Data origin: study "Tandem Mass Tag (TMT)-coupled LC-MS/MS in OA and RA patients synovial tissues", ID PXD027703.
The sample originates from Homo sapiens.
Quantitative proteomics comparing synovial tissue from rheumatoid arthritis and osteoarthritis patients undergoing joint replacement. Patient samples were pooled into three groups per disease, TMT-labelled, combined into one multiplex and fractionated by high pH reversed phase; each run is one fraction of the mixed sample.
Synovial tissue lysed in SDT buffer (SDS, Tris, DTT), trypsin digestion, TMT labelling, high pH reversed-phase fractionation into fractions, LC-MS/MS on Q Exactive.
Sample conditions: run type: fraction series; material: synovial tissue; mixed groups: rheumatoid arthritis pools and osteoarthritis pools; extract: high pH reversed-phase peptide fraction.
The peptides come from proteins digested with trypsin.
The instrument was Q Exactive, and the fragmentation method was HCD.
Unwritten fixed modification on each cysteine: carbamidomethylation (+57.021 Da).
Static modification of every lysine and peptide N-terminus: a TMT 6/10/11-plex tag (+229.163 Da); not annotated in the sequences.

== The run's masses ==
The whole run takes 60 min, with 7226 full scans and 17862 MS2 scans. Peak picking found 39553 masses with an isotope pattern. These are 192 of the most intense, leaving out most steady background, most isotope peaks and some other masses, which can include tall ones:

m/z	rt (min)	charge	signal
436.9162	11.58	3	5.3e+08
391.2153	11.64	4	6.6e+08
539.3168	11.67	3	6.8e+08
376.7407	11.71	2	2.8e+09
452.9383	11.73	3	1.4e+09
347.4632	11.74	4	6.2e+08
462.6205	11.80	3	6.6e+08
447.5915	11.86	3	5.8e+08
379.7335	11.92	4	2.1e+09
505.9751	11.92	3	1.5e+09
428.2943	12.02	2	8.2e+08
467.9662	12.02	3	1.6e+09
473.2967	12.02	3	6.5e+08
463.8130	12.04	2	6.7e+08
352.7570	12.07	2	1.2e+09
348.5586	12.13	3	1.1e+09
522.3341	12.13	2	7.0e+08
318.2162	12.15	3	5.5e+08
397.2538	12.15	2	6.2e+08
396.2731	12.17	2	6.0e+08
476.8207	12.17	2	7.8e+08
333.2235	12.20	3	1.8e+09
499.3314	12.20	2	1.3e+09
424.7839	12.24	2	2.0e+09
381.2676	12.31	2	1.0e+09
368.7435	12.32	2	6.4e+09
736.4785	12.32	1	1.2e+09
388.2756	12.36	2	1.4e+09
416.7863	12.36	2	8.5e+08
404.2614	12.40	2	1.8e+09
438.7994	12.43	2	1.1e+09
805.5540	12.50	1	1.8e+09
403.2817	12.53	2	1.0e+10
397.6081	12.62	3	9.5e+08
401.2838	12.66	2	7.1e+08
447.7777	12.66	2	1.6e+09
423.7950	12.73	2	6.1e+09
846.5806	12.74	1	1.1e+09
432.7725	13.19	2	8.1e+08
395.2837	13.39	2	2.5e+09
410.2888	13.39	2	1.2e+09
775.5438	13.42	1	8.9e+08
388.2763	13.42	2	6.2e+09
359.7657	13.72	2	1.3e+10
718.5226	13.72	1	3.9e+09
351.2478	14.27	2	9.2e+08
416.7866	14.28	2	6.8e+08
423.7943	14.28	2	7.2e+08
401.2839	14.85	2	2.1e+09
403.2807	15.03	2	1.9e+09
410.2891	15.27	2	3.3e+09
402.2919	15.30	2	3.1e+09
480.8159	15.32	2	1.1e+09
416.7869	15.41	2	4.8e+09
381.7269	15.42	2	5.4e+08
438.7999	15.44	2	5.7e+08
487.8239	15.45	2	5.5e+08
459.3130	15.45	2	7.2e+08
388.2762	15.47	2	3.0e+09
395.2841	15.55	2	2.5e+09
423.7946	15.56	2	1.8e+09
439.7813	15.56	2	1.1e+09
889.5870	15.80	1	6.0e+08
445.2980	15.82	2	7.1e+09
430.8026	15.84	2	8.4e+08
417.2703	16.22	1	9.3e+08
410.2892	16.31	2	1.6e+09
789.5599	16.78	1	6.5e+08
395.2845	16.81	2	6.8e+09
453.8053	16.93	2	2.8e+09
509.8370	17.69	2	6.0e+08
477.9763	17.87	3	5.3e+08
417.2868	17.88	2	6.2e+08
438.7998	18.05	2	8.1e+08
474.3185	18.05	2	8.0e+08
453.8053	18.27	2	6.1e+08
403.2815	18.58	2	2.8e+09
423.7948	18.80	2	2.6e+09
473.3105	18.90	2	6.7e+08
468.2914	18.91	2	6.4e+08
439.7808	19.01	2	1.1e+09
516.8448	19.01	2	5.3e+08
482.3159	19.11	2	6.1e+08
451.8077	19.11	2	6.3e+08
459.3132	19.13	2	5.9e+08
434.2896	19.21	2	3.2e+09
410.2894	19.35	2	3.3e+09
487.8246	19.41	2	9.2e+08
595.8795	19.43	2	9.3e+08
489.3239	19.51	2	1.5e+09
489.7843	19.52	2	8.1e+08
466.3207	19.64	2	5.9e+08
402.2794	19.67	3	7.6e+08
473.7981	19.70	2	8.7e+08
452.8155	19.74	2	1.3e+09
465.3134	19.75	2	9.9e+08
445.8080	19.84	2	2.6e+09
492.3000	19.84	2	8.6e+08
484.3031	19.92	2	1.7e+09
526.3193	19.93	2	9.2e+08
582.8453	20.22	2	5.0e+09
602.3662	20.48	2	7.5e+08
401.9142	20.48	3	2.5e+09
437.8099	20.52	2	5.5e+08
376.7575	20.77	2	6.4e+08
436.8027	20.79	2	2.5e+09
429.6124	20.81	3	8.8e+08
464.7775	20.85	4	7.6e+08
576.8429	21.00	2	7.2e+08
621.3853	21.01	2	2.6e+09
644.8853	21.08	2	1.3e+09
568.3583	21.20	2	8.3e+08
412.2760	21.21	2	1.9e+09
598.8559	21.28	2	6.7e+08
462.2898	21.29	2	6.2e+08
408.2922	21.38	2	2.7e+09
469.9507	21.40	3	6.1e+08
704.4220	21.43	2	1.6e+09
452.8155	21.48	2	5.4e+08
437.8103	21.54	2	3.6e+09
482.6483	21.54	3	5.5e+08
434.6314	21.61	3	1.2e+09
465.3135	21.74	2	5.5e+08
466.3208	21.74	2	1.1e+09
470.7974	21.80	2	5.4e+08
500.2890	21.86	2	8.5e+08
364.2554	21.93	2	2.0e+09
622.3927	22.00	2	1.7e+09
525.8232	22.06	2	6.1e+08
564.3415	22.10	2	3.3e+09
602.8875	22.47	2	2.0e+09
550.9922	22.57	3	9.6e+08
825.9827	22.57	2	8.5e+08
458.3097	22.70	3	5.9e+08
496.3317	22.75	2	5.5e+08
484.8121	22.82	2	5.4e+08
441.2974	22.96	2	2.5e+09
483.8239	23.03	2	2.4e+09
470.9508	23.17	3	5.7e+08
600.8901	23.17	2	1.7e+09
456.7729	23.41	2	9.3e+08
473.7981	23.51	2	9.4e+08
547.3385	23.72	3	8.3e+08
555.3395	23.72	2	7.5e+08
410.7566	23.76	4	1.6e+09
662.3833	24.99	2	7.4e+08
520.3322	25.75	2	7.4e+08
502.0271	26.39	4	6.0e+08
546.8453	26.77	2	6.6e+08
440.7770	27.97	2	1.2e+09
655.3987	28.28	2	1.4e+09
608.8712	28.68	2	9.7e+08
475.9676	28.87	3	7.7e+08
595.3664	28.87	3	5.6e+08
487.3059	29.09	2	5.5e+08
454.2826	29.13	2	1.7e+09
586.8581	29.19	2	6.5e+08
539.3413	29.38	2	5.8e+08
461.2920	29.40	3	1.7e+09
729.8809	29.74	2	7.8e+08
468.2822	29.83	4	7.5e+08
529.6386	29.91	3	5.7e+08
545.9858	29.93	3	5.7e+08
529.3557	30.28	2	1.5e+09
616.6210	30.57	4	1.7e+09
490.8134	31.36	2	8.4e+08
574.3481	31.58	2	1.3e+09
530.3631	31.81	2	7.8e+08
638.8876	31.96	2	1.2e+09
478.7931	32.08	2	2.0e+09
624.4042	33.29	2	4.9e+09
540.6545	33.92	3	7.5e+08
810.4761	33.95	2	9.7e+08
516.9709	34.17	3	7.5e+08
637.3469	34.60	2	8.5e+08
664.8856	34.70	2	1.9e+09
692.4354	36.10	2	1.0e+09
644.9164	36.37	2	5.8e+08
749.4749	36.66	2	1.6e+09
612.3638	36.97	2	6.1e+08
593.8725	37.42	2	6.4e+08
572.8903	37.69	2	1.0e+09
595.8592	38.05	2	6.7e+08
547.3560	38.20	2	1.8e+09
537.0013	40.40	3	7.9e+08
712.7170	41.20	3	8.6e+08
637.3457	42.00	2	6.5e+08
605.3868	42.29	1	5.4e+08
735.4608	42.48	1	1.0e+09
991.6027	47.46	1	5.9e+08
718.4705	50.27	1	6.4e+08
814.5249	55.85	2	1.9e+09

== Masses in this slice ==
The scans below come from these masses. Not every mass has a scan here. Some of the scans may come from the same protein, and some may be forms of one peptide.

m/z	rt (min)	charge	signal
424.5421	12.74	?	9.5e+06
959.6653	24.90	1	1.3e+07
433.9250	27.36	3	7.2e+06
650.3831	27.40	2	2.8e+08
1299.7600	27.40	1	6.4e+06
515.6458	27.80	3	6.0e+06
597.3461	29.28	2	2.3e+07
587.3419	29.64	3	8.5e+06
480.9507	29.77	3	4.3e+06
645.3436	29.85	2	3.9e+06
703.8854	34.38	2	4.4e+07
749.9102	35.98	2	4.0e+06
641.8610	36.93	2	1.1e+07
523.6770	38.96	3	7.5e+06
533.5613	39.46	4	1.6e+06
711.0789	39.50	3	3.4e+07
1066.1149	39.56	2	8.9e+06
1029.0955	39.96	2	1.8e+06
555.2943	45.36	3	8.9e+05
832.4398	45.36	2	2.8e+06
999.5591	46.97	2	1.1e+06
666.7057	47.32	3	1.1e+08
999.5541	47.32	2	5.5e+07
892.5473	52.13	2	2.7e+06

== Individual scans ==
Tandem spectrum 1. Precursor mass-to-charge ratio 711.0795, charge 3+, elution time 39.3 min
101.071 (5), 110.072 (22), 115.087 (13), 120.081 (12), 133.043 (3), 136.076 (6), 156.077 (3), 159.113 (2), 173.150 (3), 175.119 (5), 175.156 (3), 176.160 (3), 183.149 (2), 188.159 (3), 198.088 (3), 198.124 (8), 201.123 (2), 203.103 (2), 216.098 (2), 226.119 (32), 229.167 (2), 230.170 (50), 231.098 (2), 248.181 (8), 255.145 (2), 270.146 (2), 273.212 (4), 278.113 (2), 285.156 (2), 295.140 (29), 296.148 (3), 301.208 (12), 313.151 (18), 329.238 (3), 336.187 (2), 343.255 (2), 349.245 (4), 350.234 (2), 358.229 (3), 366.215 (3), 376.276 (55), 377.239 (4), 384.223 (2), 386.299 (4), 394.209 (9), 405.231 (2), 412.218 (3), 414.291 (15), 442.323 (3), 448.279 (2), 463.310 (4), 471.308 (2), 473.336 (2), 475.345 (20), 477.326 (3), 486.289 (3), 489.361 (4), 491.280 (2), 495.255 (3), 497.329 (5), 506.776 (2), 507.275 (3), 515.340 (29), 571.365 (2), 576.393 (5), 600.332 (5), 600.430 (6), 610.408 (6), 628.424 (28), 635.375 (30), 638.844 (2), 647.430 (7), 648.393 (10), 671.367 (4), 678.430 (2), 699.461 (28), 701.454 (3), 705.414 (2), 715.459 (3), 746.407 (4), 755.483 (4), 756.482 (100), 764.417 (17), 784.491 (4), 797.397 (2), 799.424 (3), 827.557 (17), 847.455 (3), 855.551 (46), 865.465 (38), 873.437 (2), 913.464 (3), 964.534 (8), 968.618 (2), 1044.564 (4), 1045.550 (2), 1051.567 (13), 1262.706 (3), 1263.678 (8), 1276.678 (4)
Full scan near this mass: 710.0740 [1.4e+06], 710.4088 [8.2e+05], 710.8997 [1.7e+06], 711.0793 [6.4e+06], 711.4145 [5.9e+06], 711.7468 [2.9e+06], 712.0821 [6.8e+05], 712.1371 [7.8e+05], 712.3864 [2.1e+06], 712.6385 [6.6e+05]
Fragment ions: 376.276 y1; 475.345 y2; 635.375 y3; 764.417 y4; 865.465 y5; 964.534 y6; 1051.567 y7; 1276.678 y9; 638.844 y9++; 301.208 b1; 414.291 b2; 515.340 b3; 628.424 b4; 699.461 b5; 756.482 b6; 855.551 b7; 746.407 y4-H2O; 847.455 y5-H2O; 497.329 b3-H2O; 610.408 b4-H2O; 273.212 a1; 386.299 a2; 600.430 a4; 827.557 a7; 198.088 int. QS-H2O; 198.124 int. PQ-CO; 201.123 int. VT; 203.103 int. TE-CO; 216.098 int. QS; 226.119 int. PQ; 231.098 int. TE; 295.140 int. PQS-H2O; 313.151 int. PQS; 412.218 int. VPQS; 101.071 Q immonium; 133.043 C(cam) immonium; 230.170 whole tag
Candidates:
  AITIAGVPQSVTECVK (confidence 99%)
From: Poly(rC)-binding protein 1 (PCBP1, Q15365)

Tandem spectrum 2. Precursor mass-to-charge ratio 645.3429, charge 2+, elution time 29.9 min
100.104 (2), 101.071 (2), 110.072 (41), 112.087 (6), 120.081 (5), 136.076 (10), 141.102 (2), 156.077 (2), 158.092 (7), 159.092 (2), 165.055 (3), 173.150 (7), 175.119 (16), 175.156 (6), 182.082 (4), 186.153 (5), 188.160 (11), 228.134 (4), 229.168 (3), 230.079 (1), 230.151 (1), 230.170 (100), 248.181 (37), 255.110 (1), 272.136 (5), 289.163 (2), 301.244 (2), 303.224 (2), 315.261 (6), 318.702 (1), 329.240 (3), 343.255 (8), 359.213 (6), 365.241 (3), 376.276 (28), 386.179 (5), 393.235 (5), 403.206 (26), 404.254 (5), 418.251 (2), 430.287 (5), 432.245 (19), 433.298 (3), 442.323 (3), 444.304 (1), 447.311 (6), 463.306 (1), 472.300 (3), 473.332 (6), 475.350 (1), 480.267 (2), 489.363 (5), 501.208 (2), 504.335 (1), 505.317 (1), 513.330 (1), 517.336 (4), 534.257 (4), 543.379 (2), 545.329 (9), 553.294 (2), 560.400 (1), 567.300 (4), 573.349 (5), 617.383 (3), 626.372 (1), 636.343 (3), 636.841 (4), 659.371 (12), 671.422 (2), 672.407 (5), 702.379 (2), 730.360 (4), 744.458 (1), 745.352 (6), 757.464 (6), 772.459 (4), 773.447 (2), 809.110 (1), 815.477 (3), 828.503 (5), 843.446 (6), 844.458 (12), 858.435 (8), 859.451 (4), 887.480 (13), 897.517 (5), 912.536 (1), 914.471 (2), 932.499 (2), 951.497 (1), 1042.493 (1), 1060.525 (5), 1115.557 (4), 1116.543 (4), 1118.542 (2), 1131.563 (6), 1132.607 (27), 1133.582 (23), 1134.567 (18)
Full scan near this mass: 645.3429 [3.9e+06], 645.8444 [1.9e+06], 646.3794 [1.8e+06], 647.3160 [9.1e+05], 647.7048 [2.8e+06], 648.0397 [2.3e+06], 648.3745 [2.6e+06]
Fragment ions: 175.119 y1; 289.163 y2; 403.206 y3; 745.352 y6; 858.435 y7; 432.245 b1; 545.329 b2; 659.371 b3; 772.459 b4; 887.480 b5; 1115.557 b7; 158.092 y1-NH3; 272.136 y2-NH3; 386.179 y3-NH3; 501.208 y4-NH3; 404.254 a1; 517.336 a2; 744.458 a4; 636.343 precursor-H2O++; 636.841 precursor-NH3++; 112.087 R-NH3 immonium; 159.092 W immonium; 230.170 whole tag
Candidates:
  W(+15.99)INLDNNR (confidence 90%)
From: Prolargin (PRELP, P51888)

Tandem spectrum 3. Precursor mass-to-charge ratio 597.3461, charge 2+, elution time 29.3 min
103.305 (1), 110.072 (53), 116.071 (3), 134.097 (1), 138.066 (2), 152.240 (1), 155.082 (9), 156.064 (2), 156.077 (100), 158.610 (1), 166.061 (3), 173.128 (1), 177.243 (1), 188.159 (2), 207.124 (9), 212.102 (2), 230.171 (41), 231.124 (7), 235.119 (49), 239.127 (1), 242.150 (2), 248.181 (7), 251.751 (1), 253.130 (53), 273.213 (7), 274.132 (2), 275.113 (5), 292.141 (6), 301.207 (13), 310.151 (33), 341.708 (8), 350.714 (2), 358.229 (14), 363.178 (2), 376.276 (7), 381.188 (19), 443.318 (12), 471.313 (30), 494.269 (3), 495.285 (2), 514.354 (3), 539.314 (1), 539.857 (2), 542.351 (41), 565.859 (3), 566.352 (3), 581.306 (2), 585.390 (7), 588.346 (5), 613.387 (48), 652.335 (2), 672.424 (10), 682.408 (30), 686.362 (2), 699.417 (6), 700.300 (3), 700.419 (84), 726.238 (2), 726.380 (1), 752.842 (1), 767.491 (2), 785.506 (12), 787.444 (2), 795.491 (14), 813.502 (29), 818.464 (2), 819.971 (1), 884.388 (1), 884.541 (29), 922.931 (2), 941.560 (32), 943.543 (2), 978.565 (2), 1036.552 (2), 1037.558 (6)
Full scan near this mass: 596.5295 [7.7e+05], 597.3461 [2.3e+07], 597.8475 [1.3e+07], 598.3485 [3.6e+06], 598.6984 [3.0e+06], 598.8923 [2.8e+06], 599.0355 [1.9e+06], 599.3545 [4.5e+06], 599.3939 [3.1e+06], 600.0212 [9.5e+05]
Fragment ions: 156.077 y1; 253.130 y2; 310.151 y3; 381.188 y4; 494.269 y5; 581.306 y6; 652.335 y7; 301.207 b1; 358.229 b2; 471.313 b3; 542.351 b4; 613.387 b5; 700.419 b6; 813.502 b7; 884.541 b8; 941.560 b9; 138.066 y1-H2O; 235.119 y2-H2O; 292.141 y3-H2O; 363.178 y4-H2O; 682.408 b6-H2O; 795.491 b7-H2O; 273.213 a1; 443.318 a3; 514.354 a4; 585.390 a5; 672.424 a6; 785.506 a7; 588.346 precursor-H2O++; 155.082 int. GP; 242.150 int. GLA; 110.072 H immonium; 230.171 whole tag
Candidates:
  AGLAASLAGPH (confidence 99%)
From: Extracellular superoxide dismutase [Cu-Zn] (SOD3, P08294)

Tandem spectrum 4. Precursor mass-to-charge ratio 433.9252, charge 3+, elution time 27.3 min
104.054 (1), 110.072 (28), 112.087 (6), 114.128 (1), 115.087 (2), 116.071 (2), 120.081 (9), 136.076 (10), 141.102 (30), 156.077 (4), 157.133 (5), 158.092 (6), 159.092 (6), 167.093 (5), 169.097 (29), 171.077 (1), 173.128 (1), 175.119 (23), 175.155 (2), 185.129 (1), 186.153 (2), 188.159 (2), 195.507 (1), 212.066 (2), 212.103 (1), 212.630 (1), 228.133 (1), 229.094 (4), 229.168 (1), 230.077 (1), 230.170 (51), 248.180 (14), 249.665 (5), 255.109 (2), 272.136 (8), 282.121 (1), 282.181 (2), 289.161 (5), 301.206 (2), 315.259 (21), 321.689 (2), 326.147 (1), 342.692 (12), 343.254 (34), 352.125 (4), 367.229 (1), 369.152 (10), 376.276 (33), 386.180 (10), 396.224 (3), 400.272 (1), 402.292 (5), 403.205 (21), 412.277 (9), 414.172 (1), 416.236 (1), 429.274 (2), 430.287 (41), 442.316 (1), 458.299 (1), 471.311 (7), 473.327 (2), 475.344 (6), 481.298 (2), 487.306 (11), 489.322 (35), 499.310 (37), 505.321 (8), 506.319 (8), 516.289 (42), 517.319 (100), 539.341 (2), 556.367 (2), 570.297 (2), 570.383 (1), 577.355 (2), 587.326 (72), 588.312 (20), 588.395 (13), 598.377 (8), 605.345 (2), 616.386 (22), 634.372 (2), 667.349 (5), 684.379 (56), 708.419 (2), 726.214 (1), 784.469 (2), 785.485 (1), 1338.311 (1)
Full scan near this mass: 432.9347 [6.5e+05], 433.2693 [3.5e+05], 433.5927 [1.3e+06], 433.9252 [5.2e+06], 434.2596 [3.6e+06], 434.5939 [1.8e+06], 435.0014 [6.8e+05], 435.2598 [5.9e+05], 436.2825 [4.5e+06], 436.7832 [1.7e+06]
Fragment ions: 175.119 y1; 289.161 y2; 403.205 y3; 516.289 y4; 587.326 y5; 684.379 y6; 342.692 y6++; 343.254 b1; 430.287 b2; 517.319 b3; 616.386 b4; 784.469 b6; 158.092 y1-NH3; 272.136 y2-NH3; 386.180 y3-NH3; 570.297 y5-NH3; 667.349 y6-NH3; 412.277 b2-H2O; 499.310 b3-H2O; 598.377 b4-H2O; 315.259 a1; 402.292 a2; 489.322 a3; 588.395 a4; 141.102 int. PA-CO; 157.133 int. AI-CO; 169.097 int. PA; 185.129 int. AI; 228.133 int. IN; 229.094 int. NN; 282.181 int. PAI; 396.224 int. PAIN; 112.087 R-NH3 immonium; 230.170 whole tag
Candidates:
  ISSVPAINNR (confidence 99%)
From: Prolargin (PRELP, P51888)

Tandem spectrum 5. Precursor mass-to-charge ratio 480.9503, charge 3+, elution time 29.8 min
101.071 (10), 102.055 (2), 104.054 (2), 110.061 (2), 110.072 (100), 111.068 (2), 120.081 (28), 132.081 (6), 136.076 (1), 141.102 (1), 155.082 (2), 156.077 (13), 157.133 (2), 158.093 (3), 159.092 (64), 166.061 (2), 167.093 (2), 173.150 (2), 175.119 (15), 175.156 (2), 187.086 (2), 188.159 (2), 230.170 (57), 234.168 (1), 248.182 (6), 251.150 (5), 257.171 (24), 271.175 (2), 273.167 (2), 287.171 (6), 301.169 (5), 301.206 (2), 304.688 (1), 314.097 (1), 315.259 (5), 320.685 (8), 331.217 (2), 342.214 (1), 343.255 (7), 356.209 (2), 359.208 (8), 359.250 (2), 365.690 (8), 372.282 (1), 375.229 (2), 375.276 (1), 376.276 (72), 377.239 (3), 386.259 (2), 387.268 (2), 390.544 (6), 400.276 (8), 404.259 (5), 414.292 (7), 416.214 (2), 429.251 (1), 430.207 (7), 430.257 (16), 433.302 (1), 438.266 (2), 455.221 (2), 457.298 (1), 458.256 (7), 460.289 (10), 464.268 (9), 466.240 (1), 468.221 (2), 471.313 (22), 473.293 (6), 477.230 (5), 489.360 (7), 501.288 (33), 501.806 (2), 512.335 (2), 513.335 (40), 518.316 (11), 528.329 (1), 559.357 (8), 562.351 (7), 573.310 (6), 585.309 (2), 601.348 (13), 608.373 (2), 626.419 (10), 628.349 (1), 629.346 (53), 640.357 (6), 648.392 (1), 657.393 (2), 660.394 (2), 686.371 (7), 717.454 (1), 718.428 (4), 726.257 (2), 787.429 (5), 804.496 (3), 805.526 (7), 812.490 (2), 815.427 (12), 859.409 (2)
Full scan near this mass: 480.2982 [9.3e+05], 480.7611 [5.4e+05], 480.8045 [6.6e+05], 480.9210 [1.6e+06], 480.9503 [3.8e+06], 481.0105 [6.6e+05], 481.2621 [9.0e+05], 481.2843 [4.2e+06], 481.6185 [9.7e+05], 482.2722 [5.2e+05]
Fragment ions: 376.276 y1; 513.335 y2; 257.171 y2++; 626.419 y3; 501.288 b3; 629.346 b4; 815.427 b5; 359.250 y1-NH3; 331.217 a1; 473.293 a3; 601.348 a4; 787.429 a5; 251.150 int. LH; 101.071 Q immonium; 102.055 E immonium; 110.072 H immonium; 159.092 W immonium; 230.170 whole tag
Candidates:
  EAAQWLHK (confidence 99%)
From: 1-acyl-sn-glycerol-3-phosphate acyltransferase gamma (AGPAT3, Q9NRZ7)

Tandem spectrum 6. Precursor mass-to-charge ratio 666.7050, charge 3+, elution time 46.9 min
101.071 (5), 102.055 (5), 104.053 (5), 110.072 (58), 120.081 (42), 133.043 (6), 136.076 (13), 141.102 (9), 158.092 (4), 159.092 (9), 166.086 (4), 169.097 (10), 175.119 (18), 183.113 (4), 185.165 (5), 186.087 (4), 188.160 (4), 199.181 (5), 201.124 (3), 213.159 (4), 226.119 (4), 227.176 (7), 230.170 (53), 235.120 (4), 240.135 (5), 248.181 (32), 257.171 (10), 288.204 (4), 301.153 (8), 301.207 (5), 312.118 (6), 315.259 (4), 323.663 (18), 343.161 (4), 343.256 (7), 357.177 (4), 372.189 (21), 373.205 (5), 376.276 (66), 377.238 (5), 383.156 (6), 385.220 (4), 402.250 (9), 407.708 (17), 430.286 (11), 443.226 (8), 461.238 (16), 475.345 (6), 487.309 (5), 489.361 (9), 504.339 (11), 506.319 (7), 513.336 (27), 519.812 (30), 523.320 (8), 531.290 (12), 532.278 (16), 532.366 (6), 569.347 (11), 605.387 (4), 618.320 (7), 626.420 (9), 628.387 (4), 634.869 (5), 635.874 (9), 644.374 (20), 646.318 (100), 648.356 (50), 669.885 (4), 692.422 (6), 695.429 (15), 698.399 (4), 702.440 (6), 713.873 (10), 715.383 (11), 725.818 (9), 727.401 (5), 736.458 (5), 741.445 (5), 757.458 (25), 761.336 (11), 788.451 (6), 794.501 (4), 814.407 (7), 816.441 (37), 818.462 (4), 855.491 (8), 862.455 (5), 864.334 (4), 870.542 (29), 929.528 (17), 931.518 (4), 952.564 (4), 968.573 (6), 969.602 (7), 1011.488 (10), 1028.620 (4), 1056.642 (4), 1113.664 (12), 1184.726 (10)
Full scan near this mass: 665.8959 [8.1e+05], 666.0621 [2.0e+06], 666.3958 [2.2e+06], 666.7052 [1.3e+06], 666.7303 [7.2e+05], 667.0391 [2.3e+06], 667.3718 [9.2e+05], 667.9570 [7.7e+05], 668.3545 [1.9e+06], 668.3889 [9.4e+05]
Fragment ions: 175.119 y1; 288.204 y2; 402.250 y3; 531.290 y4; 644.374 y5; 757.458 y6; 870.542 y7; 969.602 y8; 1056.642 y9; 1113.664 y10; 301.207 b1; 461.238 b2; 532.278 b3; 646.318 b4; 814.407 b6; 158.092 y1-NH3; 385.220 y3-NH3; 443.226 b2-H2O; 1011.488 b9-H2O; 618.320 a4; 240.135 int. PAA; 357.177 int. LEN; 102.055 E immonium; 133.043 C(cam) immonium; 230.170 whole tag
Candidates:
  ACANPAAGSVILLENLR (confidence 99%)
From: Phosphoglycerate kinase 1 (PGK1, P00558)
Probable co-eluting peptide: FVGDPALVLNDIHK, 3+, precursor 666.06. Ions: 376.276 y1; 513.336 y2; 626.420 y3; 648.356 b4; 741.445 y4; 816.441 b6; 855.491 y5; 929.528 b7; 968.573 y6

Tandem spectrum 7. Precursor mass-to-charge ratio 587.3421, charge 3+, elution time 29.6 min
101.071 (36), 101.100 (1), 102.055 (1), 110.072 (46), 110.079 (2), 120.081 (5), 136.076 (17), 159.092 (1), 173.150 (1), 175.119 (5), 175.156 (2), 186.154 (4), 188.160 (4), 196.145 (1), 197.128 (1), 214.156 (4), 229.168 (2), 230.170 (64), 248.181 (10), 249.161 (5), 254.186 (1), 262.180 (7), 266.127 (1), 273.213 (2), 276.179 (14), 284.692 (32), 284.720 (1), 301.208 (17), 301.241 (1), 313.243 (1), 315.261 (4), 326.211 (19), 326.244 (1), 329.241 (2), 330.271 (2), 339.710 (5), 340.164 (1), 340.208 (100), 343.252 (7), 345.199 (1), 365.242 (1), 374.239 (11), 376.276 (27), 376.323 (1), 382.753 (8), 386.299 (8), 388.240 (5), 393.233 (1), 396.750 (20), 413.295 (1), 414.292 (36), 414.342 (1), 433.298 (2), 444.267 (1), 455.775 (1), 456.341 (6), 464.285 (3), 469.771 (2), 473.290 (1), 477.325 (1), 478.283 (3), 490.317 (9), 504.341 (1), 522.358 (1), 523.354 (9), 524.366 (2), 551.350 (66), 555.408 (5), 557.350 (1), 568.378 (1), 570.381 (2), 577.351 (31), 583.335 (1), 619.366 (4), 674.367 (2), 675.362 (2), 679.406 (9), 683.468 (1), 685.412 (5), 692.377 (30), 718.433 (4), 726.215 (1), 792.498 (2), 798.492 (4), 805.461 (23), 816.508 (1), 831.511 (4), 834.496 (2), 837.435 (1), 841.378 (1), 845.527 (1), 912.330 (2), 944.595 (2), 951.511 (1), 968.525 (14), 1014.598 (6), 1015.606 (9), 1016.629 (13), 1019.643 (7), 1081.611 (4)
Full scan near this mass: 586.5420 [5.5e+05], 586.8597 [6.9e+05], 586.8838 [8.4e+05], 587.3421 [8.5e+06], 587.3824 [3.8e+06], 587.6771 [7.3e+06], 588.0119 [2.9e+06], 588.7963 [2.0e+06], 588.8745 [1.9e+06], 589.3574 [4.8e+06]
Fragment ions: 376.276 y1; 490.317 y2; 577.351 y3; 692.377 y4; 805.461 y5; 968.525 y6; 1081.611 y7; 301.208 b1; 414.292 b2; 551.350 b3; 276.179 b3++; 679.406 b4; 340.208 b4++; 792.498 b5; 396.750 b5++; 478.283 b6++; 473.290 y2-NH3; 674.367 y4-H2O; 388.240 b5-NH3++; 469.771 b6-NH3++; 583.335 b8-H2O++; 273.213 a1; 386.299 a2; 523.354 a3; 266.127 int. HQ; 101.071 Q immonium; 110.072 H immonium; 136.076 Y immonium; 230.170 whole tag
Candidates:
  AIHQLYLDSNK (confidence 99%)
From: Prolargin (PRELP, P51888)

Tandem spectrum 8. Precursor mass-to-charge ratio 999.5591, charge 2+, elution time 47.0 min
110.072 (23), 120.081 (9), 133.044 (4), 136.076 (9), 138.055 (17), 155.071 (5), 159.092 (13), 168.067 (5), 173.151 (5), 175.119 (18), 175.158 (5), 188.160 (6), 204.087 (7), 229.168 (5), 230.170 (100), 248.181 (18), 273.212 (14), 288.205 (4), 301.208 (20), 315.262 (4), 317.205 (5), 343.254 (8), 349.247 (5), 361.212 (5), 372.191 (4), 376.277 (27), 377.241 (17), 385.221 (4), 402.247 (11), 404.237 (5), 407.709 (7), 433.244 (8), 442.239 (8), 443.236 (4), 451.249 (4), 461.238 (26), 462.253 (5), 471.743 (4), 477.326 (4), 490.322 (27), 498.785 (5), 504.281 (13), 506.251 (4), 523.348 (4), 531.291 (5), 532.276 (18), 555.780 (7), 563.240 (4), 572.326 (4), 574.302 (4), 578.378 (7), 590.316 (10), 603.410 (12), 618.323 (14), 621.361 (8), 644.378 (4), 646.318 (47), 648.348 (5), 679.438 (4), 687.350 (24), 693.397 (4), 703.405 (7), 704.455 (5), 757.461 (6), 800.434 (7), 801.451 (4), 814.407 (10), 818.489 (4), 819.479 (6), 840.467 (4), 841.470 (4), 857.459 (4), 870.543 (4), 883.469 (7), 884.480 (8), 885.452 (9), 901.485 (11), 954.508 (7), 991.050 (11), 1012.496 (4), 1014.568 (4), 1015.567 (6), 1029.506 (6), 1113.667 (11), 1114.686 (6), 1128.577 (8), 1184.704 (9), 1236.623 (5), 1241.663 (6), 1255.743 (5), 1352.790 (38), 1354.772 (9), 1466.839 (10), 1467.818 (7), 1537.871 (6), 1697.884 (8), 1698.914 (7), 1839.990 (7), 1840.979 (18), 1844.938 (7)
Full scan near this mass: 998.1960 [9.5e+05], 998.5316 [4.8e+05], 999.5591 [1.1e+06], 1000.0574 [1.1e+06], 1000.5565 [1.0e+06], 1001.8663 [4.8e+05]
The same neutral mass as scan 6, at another charge and at about the same time. The peaks in common include scan 6's y1, y2, y3, y4, y5, y6, y7 and y10.
Fragment ions: 175.119 y1; 288.205 y2; 402.247 y3; 531.291 y4; 644.378 y5; 757.461 y6; 870.543 y7; 1113.667 y10; 1184.704 y11; 1255.743 y12; 1352.790 y13; 1466.839 y14; 1537.871 y15; 1697.884 y16; 301.208 b1; 461.238 b2; 532.276 b3; 646.318 b4; 814.407 b6; 885.452 b7; 1029.506 b9; 1128.577 b10; 1241.663 b11; 1467.818 b13; 385.221 y3-NH3; 443.236 b2-H2O; 273.212 a1; 433.244 a2; 504.281 a3; 618.323 a4; 857.459 a7; 991.050 precursor-NH3++; 133.044 C(cam) immonium; 230.170 whole tag
Candidates:
  ACANPAAGSVILLENLR (confidence 99%)
From: Phosphoglycerate kinase 1 (PGK1, P00558)

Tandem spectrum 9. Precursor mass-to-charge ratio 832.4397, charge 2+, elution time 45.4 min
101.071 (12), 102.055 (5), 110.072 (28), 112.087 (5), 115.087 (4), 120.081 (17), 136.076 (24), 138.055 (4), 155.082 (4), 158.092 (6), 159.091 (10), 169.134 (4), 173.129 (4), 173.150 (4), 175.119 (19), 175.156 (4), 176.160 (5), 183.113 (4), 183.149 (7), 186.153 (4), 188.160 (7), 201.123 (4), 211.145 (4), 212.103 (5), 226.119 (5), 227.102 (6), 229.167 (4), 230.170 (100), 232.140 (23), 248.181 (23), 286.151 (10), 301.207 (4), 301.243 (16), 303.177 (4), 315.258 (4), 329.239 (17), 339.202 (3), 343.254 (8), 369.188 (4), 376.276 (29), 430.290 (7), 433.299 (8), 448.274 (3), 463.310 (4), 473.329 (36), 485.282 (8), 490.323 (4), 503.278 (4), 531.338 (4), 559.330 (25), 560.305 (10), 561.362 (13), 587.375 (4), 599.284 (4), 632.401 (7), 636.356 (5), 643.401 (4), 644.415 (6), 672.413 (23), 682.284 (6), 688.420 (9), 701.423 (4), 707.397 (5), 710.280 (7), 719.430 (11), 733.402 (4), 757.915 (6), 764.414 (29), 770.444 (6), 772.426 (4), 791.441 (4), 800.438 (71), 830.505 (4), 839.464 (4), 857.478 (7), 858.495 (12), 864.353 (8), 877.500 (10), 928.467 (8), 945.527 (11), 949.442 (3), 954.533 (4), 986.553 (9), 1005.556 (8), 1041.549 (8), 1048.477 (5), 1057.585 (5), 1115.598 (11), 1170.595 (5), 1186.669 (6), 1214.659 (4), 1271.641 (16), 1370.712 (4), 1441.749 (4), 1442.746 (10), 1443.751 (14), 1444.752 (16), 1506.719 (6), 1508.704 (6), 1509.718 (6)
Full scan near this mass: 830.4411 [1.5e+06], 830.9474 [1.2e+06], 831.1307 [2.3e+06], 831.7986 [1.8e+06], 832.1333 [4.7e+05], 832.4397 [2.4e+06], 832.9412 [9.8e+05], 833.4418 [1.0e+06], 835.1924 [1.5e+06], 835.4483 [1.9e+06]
Fragment ions: 175.119 y1; 303.177 y2; 329.239 b1; 430.290 b2; 559.330 b3; 672.413 b4; 858.495 b5; 986.553 b6; 1115.598 b7; 1214.659 b8; 158.092 y1-NH3; 286.151 y2-NH3; 485.282 y4-CH4SO; 928.467 y7-CH4SO; 1041.549 y8-CH4SO; 1170.595 y9-CH4SO; 1271.641 y10-CH4SO; 301.243 a1; 531.338 a3; 644.415 a4; 1186.669 a8; 800.438 precursor-CH4SO++; 101.071 Q immonium; 102.055 E immonium; 112.087 R-NH3 immonium; 159.091 W immonium; 230.170 whole tag
Candidates:
  VTEIWQEVM(+15.99)QR (confidence 99%)
From: Extracellular superoxide dismutase [Cu-Zn] (SOD3, P08294)

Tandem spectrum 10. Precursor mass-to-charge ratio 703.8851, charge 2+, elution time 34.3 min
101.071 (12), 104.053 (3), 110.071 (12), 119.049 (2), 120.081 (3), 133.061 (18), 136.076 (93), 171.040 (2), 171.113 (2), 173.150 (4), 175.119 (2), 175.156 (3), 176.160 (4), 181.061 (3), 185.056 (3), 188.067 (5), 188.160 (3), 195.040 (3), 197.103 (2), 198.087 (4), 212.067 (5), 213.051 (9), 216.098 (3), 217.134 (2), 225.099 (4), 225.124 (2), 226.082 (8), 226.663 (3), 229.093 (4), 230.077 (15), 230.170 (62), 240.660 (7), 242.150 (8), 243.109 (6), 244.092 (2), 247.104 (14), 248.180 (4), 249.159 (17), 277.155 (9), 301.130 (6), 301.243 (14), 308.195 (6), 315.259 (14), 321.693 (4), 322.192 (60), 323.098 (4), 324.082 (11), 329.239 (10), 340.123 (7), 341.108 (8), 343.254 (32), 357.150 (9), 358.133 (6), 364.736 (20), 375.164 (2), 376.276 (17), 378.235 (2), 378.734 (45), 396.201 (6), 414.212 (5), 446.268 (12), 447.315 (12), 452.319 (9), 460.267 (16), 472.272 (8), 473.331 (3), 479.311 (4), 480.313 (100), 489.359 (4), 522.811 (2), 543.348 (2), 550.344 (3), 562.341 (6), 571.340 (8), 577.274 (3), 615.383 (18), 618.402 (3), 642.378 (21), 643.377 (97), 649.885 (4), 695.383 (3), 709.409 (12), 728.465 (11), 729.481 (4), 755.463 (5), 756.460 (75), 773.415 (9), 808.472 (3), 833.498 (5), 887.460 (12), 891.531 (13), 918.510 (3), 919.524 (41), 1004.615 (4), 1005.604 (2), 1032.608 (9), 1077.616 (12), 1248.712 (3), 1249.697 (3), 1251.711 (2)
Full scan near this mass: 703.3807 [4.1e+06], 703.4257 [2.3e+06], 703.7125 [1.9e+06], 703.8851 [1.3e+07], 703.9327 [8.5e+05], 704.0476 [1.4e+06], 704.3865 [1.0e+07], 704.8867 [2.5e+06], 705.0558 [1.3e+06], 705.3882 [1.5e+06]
Fragment ions: 133.061 y1; 247.104 y2; 375.164 y3; 343.254 b1; 480.313 b2; 643.377 b3; 756.460 b4; 378.734 b4++; 919.524 b5; 460.267 b5++; 1032.608 b6; 229.093 y2-H2O; 230.077 y2-NH3; 357.150 y3-H2O; 358.133 y3-NH3; 315.259 a1; 452.319 a2; 615.383 a3; 728.465 a4; 891.531 a5; 1004.615 a6; 242.150 int. LQ; 243.109 int. QN; 249.159 int. YL-CO; 277.155 int. YL; 301.130 int. HY; 414.212 int. HYL; 577.274 int. HYLY; 101.071 Q immonium; 110.071 H immonium; 136.076 Y immonium; 230.170 whole tag
Candidates:
  IHYLYLQNN (confidence 99%)
From: Prolargin (PRELP, P51888)

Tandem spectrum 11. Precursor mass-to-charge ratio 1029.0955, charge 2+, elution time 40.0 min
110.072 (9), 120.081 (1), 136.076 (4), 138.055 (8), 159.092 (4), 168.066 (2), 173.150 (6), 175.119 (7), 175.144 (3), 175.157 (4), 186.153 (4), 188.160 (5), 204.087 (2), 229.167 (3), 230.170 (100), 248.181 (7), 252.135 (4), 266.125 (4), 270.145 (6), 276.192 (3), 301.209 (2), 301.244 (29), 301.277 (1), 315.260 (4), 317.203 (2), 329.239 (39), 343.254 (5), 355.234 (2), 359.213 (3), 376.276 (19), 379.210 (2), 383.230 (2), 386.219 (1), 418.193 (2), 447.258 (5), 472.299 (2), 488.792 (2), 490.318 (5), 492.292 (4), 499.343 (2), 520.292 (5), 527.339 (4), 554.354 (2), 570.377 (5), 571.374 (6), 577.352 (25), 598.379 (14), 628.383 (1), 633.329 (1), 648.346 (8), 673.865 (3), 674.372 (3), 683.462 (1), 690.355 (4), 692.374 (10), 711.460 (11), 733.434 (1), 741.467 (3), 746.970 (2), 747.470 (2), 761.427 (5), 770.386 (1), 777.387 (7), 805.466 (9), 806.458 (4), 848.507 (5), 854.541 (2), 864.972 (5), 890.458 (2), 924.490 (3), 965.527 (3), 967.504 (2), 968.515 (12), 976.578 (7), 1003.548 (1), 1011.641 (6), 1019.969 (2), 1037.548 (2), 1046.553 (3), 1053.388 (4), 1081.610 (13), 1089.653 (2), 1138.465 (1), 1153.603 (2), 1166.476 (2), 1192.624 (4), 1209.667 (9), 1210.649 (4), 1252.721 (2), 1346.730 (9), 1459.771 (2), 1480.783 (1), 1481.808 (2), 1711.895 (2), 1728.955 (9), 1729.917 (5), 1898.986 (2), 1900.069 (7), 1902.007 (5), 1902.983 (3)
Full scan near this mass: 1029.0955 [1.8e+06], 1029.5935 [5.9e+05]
Relative to scan 7, this peptide measures about 297.17 Da heavier. The peaks in common include scan 7's y1, y2, y3, y4, y5, y6 and y7. Shifted by that mass, divided by the ion's charge: that scan's b1 to 598.379 (b4 here), b2 to 711.460 (b5 here), b3 to 848.507 (b6 here), b4 to 976.578 (b7 here), b4++ to 488.792 (b7++ here).
Fragment ions: 376.276 y1; 490.318 y2; 577.352 y3; 692.374 y4; 805.466 y5; 968.515 y6; 1081.610 y7; 1209.667 y8; 1346.730 y9; 673.865 y9++; 1728.955 y13; 864.972 y13++; 329.239 b1; 527.339 b3; 598.379 b4; 711.460 b5; 848.507 b6; 976.578 b7; 488.792 b7++; 1089.653 b8; 1252.721 b9; 674.372 y4-H2O; 1192.624 y8-NH3; 1711.895 y13-NH3; 301.244 a1; 499.343 a3; 570.377 a4; 683.462 a5; 252.135 int. PTA-H2O; 266.125 int. HQ; 270.145 int. PTA; 379.210 int. IHQ; 383.230 int. PTAI; 492.292 int. IHQL; 520.292 int. PTAIH; 648.346 int. PTAIHQ; 110.072 H immonium; 136.076 Y immonium; 230.170 whole tag
Candidates:
  VPTAIHQLYLDSNK (confidence 99%)
From: Prolargin (PRELP, P51888)

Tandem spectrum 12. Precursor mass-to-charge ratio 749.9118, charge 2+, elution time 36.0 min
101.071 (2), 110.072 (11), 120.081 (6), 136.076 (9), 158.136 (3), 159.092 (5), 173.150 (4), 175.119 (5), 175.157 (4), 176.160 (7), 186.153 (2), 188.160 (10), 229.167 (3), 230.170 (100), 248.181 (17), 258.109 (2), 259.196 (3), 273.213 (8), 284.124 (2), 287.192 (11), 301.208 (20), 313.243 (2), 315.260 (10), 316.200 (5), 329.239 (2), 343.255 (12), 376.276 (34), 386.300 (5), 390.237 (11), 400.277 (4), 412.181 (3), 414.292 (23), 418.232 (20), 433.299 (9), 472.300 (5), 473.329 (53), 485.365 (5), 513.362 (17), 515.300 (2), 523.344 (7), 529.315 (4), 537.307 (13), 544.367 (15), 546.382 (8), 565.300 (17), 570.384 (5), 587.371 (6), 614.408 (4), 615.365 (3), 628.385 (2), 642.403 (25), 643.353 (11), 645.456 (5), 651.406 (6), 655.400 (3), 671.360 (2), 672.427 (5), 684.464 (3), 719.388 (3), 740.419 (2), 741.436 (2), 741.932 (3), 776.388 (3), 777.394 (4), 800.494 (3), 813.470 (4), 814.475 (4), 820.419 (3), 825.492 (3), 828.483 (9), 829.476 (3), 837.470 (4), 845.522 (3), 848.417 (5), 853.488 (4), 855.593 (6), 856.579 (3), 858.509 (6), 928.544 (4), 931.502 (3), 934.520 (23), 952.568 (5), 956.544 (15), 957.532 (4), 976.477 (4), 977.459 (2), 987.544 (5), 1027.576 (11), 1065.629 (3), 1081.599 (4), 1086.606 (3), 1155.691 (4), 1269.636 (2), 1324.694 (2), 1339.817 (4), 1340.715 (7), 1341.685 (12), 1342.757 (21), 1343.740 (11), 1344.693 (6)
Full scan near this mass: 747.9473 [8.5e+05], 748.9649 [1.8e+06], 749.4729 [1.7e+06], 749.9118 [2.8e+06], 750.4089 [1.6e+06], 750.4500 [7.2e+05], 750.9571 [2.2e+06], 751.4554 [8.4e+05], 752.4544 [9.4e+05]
Fragment ions: 376.276 y1; 523.344 y2; 651.406 y3; 837.470 y5; 934.520 y6; 1081.599 y7; 287.192 b1; 418.232 b2; 565.300 b3; 848.417 b6; 976.477 b7; 259.196 a1; 390.237 a2; 537.307 a3; 820.419 a6; 284.124 int. PGE; 412.181 int. PGEQ; 101.071 Q immonium; 120.081 F immonium; 230.170 whole tag
Candidates:
  GMFPGEQFK (confidence 99%)
From: 1-acyl-sn-glycerol-3-phosphate acyltransferase gamma (AGPAT3, Q9NRZ7)

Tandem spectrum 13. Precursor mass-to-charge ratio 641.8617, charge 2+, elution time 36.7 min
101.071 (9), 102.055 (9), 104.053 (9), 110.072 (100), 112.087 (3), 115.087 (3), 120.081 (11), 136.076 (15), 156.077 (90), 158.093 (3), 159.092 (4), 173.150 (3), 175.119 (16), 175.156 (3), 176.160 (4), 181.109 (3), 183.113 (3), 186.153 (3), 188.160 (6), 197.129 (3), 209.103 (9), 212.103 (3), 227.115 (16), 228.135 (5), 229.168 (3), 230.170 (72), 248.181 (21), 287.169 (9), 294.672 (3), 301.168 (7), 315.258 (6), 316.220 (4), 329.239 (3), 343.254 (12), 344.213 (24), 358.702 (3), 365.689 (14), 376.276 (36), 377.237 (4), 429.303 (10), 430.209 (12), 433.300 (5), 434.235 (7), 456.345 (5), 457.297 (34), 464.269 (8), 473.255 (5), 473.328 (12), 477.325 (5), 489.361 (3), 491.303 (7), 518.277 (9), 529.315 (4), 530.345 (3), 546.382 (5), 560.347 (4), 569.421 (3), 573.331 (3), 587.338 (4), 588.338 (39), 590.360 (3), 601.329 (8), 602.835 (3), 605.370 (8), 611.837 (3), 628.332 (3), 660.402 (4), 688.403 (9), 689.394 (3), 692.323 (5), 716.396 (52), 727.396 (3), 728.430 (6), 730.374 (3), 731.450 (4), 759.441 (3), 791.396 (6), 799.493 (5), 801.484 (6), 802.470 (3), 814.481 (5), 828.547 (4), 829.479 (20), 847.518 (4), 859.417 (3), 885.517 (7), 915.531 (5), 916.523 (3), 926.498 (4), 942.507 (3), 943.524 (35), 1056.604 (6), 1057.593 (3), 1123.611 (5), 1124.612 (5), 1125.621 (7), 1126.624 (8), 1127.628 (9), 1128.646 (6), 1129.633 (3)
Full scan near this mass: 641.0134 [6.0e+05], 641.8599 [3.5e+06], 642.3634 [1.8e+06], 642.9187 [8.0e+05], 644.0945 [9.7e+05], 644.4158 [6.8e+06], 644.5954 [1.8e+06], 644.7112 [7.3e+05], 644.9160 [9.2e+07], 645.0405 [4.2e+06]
Fragment ions: 156.077 y1; 227.115 y2; 344.213 b1; 457.297 b2; 588.338 b3; 716.396 b4; 829.479 b5; 943.524 b6; 1056.604 b7; 209.103 y2-H2O; 926.498 b6-NH3; 316.220 a1; 429.303 a2; 560.347 a3; 688.403 a4; 801.484 a5; 915.531 a6; 228.135 int. LN; 101.071 Q immonium; 104.053 M immonium; 110.072 H immonium; 230.170 whole tag
Candidates:
  NLMQLNLAH (confidence 99%)
From: Prolargin (PRELP, P51888)

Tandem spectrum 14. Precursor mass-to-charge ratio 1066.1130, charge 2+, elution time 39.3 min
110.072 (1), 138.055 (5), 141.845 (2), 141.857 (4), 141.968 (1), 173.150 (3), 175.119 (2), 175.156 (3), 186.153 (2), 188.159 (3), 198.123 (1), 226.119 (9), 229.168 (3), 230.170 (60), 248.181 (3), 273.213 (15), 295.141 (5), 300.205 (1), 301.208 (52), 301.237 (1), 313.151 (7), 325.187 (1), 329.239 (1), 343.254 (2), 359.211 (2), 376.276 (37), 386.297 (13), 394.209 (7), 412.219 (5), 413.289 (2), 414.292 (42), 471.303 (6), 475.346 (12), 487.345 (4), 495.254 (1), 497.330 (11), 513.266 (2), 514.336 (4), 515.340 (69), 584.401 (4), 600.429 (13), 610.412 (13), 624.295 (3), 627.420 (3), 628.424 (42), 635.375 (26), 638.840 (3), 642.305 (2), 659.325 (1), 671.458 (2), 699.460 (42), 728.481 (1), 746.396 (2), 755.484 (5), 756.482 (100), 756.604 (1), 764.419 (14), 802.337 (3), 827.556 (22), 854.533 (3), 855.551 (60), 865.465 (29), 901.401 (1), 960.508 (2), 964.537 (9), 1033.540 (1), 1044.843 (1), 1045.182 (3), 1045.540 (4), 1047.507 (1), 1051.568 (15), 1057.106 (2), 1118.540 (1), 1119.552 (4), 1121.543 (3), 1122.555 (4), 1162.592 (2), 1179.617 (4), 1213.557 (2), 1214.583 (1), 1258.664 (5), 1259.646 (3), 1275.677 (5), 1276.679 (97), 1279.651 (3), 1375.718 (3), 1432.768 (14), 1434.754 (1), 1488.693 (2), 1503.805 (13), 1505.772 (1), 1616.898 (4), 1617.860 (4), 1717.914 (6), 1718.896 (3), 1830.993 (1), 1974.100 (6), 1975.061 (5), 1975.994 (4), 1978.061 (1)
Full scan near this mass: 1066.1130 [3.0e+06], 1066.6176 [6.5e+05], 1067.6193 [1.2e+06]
Same neutral mass as scan 1, in a different charge state and at about the same time. Recurring here: that scan's y2, y3, y4, y5, y6, y7, y9 and y9++.
Fragment ions: 376.276 y1; 475.346 y2; 635.375 y3; 764.419 y4; 865.465 y5; 964.537 y6; 1051.568 y7; 1179.617 y8; 1276.679 y9; 638.840 y9++; 1432.768 y11; 1503.805 y12; 1616.898 y13; 301.208 b1; 414.292 b2; 515.340 b3; 628.424 b4; 699.460 b5; 756.482 b6; 855.551 b7; 1162.592 y8-NH3; 1258.664 y9-H2O; 1259.646 y9-NH3; 497.330 b3-H2O; 610.412 b4-H2O; 273.213 a1; 386.297 a2; 487.345 a3; 600.429 a4; 827.556 a7; 1057.106 precursor-H2O++; 198.123 int. PQ-CO; 226.119 int. PQ; 295.141 int. PQS-H2O; 313.151 int. PQS; 325.187 int. VPQ; 412.219 int. VPQS; 513.266 int. PQSVT; 642.305 int. PQSVTE; 230.170 whole tag
Candidates:
  AITIAGVPQSVTECVK (confidence 99%)
From: Poly(rC)-binding protein 1 (PCBP1, Q15365)

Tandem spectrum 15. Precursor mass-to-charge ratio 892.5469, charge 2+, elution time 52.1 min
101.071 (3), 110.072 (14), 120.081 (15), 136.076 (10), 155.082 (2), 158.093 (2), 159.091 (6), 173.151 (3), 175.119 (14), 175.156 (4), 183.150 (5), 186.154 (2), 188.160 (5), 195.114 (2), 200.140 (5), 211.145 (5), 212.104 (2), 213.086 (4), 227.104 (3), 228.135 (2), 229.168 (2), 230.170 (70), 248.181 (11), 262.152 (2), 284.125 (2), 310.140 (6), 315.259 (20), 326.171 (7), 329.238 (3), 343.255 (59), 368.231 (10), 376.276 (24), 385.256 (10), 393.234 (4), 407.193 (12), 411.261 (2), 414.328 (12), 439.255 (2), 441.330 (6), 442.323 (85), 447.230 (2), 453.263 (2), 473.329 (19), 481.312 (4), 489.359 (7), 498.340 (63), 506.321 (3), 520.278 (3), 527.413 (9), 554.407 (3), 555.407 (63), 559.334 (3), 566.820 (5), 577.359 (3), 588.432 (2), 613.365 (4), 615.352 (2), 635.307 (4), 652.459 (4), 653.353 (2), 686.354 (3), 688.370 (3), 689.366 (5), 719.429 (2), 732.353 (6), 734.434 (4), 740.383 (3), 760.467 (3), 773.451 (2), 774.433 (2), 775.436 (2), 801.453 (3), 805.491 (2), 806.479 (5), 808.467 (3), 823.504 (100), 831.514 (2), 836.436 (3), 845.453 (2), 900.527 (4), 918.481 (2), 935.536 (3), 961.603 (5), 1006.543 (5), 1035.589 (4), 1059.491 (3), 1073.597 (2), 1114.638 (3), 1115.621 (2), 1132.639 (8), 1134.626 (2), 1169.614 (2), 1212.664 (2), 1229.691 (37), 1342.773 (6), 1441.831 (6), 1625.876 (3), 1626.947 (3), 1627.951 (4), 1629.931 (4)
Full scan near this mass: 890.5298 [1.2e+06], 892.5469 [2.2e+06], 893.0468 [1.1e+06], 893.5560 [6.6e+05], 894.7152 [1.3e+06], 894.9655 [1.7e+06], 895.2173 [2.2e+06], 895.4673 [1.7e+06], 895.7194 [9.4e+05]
Fragment ions: 175.119 y1; 385.256 y3; 498.340 y4; 613.365 y5; 823.504 y7; 1035.589 y9; 1132.639 y10; 566.820 y10++; 1229.691 y11; 615.352 y11++; 1342.773 y12; 1441.831 y13; 343.255 b1; 442.323 b2; 555.407 b3; 652.459 b4; 158.093 y1-NH3; 368.231 y3-NH3; 481.312 y4-NH3; 805.491 y7-H2O; 806.479 y7-NH3; 1115.621 y10-NH3; 1212.664 y11-NH3; 315.259 a1; 414.328 a2; 527.413 a3; 183.150 int. LP-CO; 195.114 int. PP; 211.145 int. LP; 213.086 int. PD; 310.140 int. PPD; 326.171 int. DPL; 407.193 int. PPPD; 439.255 int. PLDL; 520.278 int. PPDPL; 635.307 int. PPDPLD; 230.170 whole tag
Candidates:
  LVLPPPDPLDLPLR (confidence 99%)
From: Superkiller complex protein 2 (SKIC2, Q15477)

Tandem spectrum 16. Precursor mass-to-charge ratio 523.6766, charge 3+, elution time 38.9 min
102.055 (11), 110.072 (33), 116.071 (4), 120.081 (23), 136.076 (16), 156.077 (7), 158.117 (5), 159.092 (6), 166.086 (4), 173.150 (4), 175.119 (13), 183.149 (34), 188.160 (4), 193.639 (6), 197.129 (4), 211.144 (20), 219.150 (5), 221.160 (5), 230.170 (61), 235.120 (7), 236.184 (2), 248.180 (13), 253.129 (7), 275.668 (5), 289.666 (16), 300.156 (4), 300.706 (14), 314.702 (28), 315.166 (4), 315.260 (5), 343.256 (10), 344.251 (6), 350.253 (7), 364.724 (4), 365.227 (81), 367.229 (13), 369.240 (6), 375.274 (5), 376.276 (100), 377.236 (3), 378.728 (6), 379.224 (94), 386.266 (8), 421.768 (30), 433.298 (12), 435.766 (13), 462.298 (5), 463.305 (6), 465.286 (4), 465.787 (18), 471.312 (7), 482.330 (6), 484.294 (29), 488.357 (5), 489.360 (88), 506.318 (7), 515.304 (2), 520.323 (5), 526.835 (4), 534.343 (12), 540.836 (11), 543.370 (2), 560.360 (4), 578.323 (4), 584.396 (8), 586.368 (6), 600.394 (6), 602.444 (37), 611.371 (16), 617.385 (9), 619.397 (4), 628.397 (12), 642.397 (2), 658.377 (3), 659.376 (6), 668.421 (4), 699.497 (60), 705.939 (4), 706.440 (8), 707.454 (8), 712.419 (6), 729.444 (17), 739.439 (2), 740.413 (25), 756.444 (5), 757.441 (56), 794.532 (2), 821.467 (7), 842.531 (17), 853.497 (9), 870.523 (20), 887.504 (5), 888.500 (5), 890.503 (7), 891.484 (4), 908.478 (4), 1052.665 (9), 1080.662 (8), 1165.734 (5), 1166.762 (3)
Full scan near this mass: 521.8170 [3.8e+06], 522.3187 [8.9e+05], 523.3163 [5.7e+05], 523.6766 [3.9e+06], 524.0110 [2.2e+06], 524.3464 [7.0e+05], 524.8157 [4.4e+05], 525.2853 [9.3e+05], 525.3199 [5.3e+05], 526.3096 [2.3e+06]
Fragment ions: 376.276 y1; 489.360 y2; 602.444 y3; 699.497 y4; 350.253 y4++; 471.312 y6++; 193.639 b1++; 628.397 b3; 314.702 b3++; 757.441 b4; 379.224 b4++; 870.523 b5; 435.766 b5++; 484.294 b6++; 1080.662 b7; 540.836 b7++; 1052.665 y7-H2O; 526.835 y7-H2O++; 1165.734 y8-H2O; 482.330 b2-NH3; 611.371 b3-NH3; 740.413 b4-NH3; 853.497 b5-NH3; 729.444 a4; 842.531 a5; 183.149 int. IP-CO; 211.144 int. IP; 102.055 E immonium; 230.170 whole tag
Candidates:
  RLEEIPLIK (confidence 99%)
From: Eukaryotic translation initiation factor 3 subunit A (EIF3A, Q14152)

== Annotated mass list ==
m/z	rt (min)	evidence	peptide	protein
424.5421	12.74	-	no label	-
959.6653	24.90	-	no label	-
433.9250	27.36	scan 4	ISSVPAINNR	PRELP
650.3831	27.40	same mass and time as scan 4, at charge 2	ISSVPAINNR	PRELP
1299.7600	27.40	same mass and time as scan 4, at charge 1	ISSVPAINNR	PRELP
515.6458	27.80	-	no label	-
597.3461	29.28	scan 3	AGLAASLAGPH	SOD3
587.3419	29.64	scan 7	AIHQLYLDSNK	PRELP
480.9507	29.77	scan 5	EAAQWLHK	AGPAT3
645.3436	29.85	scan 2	W(+15.99)INLDNNR	PRELP
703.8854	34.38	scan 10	IHYLYLQNN	PRELP
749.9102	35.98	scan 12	GMFPGEQFK	AGPAT3
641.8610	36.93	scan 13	NLMQLNLAH	PRELP
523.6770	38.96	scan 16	RLEEIPLIK	EIF3A
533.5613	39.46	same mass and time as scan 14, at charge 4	AITIAGVPQSVTECVK	PCBP1
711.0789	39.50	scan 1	AITIAGVPQSVTECVK	PCBP1
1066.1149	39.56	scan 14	AITIAGVPQSVTECVK	PCBP1
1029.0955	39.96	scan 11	VPTAIHQLYLDSNK	PRELP
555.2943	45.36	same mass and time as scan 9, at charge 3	VTEIWQEVM(+15.99)QR	SOD3
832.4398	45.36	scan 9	VTEIWQEVM(+15.99)QR	SOD3
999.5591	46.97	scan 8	ACANPAAGSVILLENLR	PGK1
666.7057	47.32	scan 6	ACANPAAGSVILLENLR	PGK1
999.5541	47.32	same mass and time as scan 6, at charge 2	ACANPAAGSVILLENLR	PGK1
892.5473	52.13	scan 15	LVLPPPDPLDLPLR	SKIC2

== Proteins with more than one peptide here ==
- Scans 2, 4, 7, 10, 11 and 13: 6 peptides of Prolargin (PRELP, P51888). These scans cover residues 104-112, 130-137, 222-230, 240-253 and 303-312 of its 382 residues.
- Scans 3 and 9: 2 peptides of Extracellular superoxide dismutase [Cu-Zn] (SOD3, P08294). These scans cover residues 42-52 and 161-171 of its 240 residues.
- Scans 5 and 12: 2 peptides of 1-acyl-sn-glycerol-3-phosphate acyltransferase gamma (AGPAT3, Q9NRZ7). These scans cover residues 269-276 and 292-300 of its 376 residues.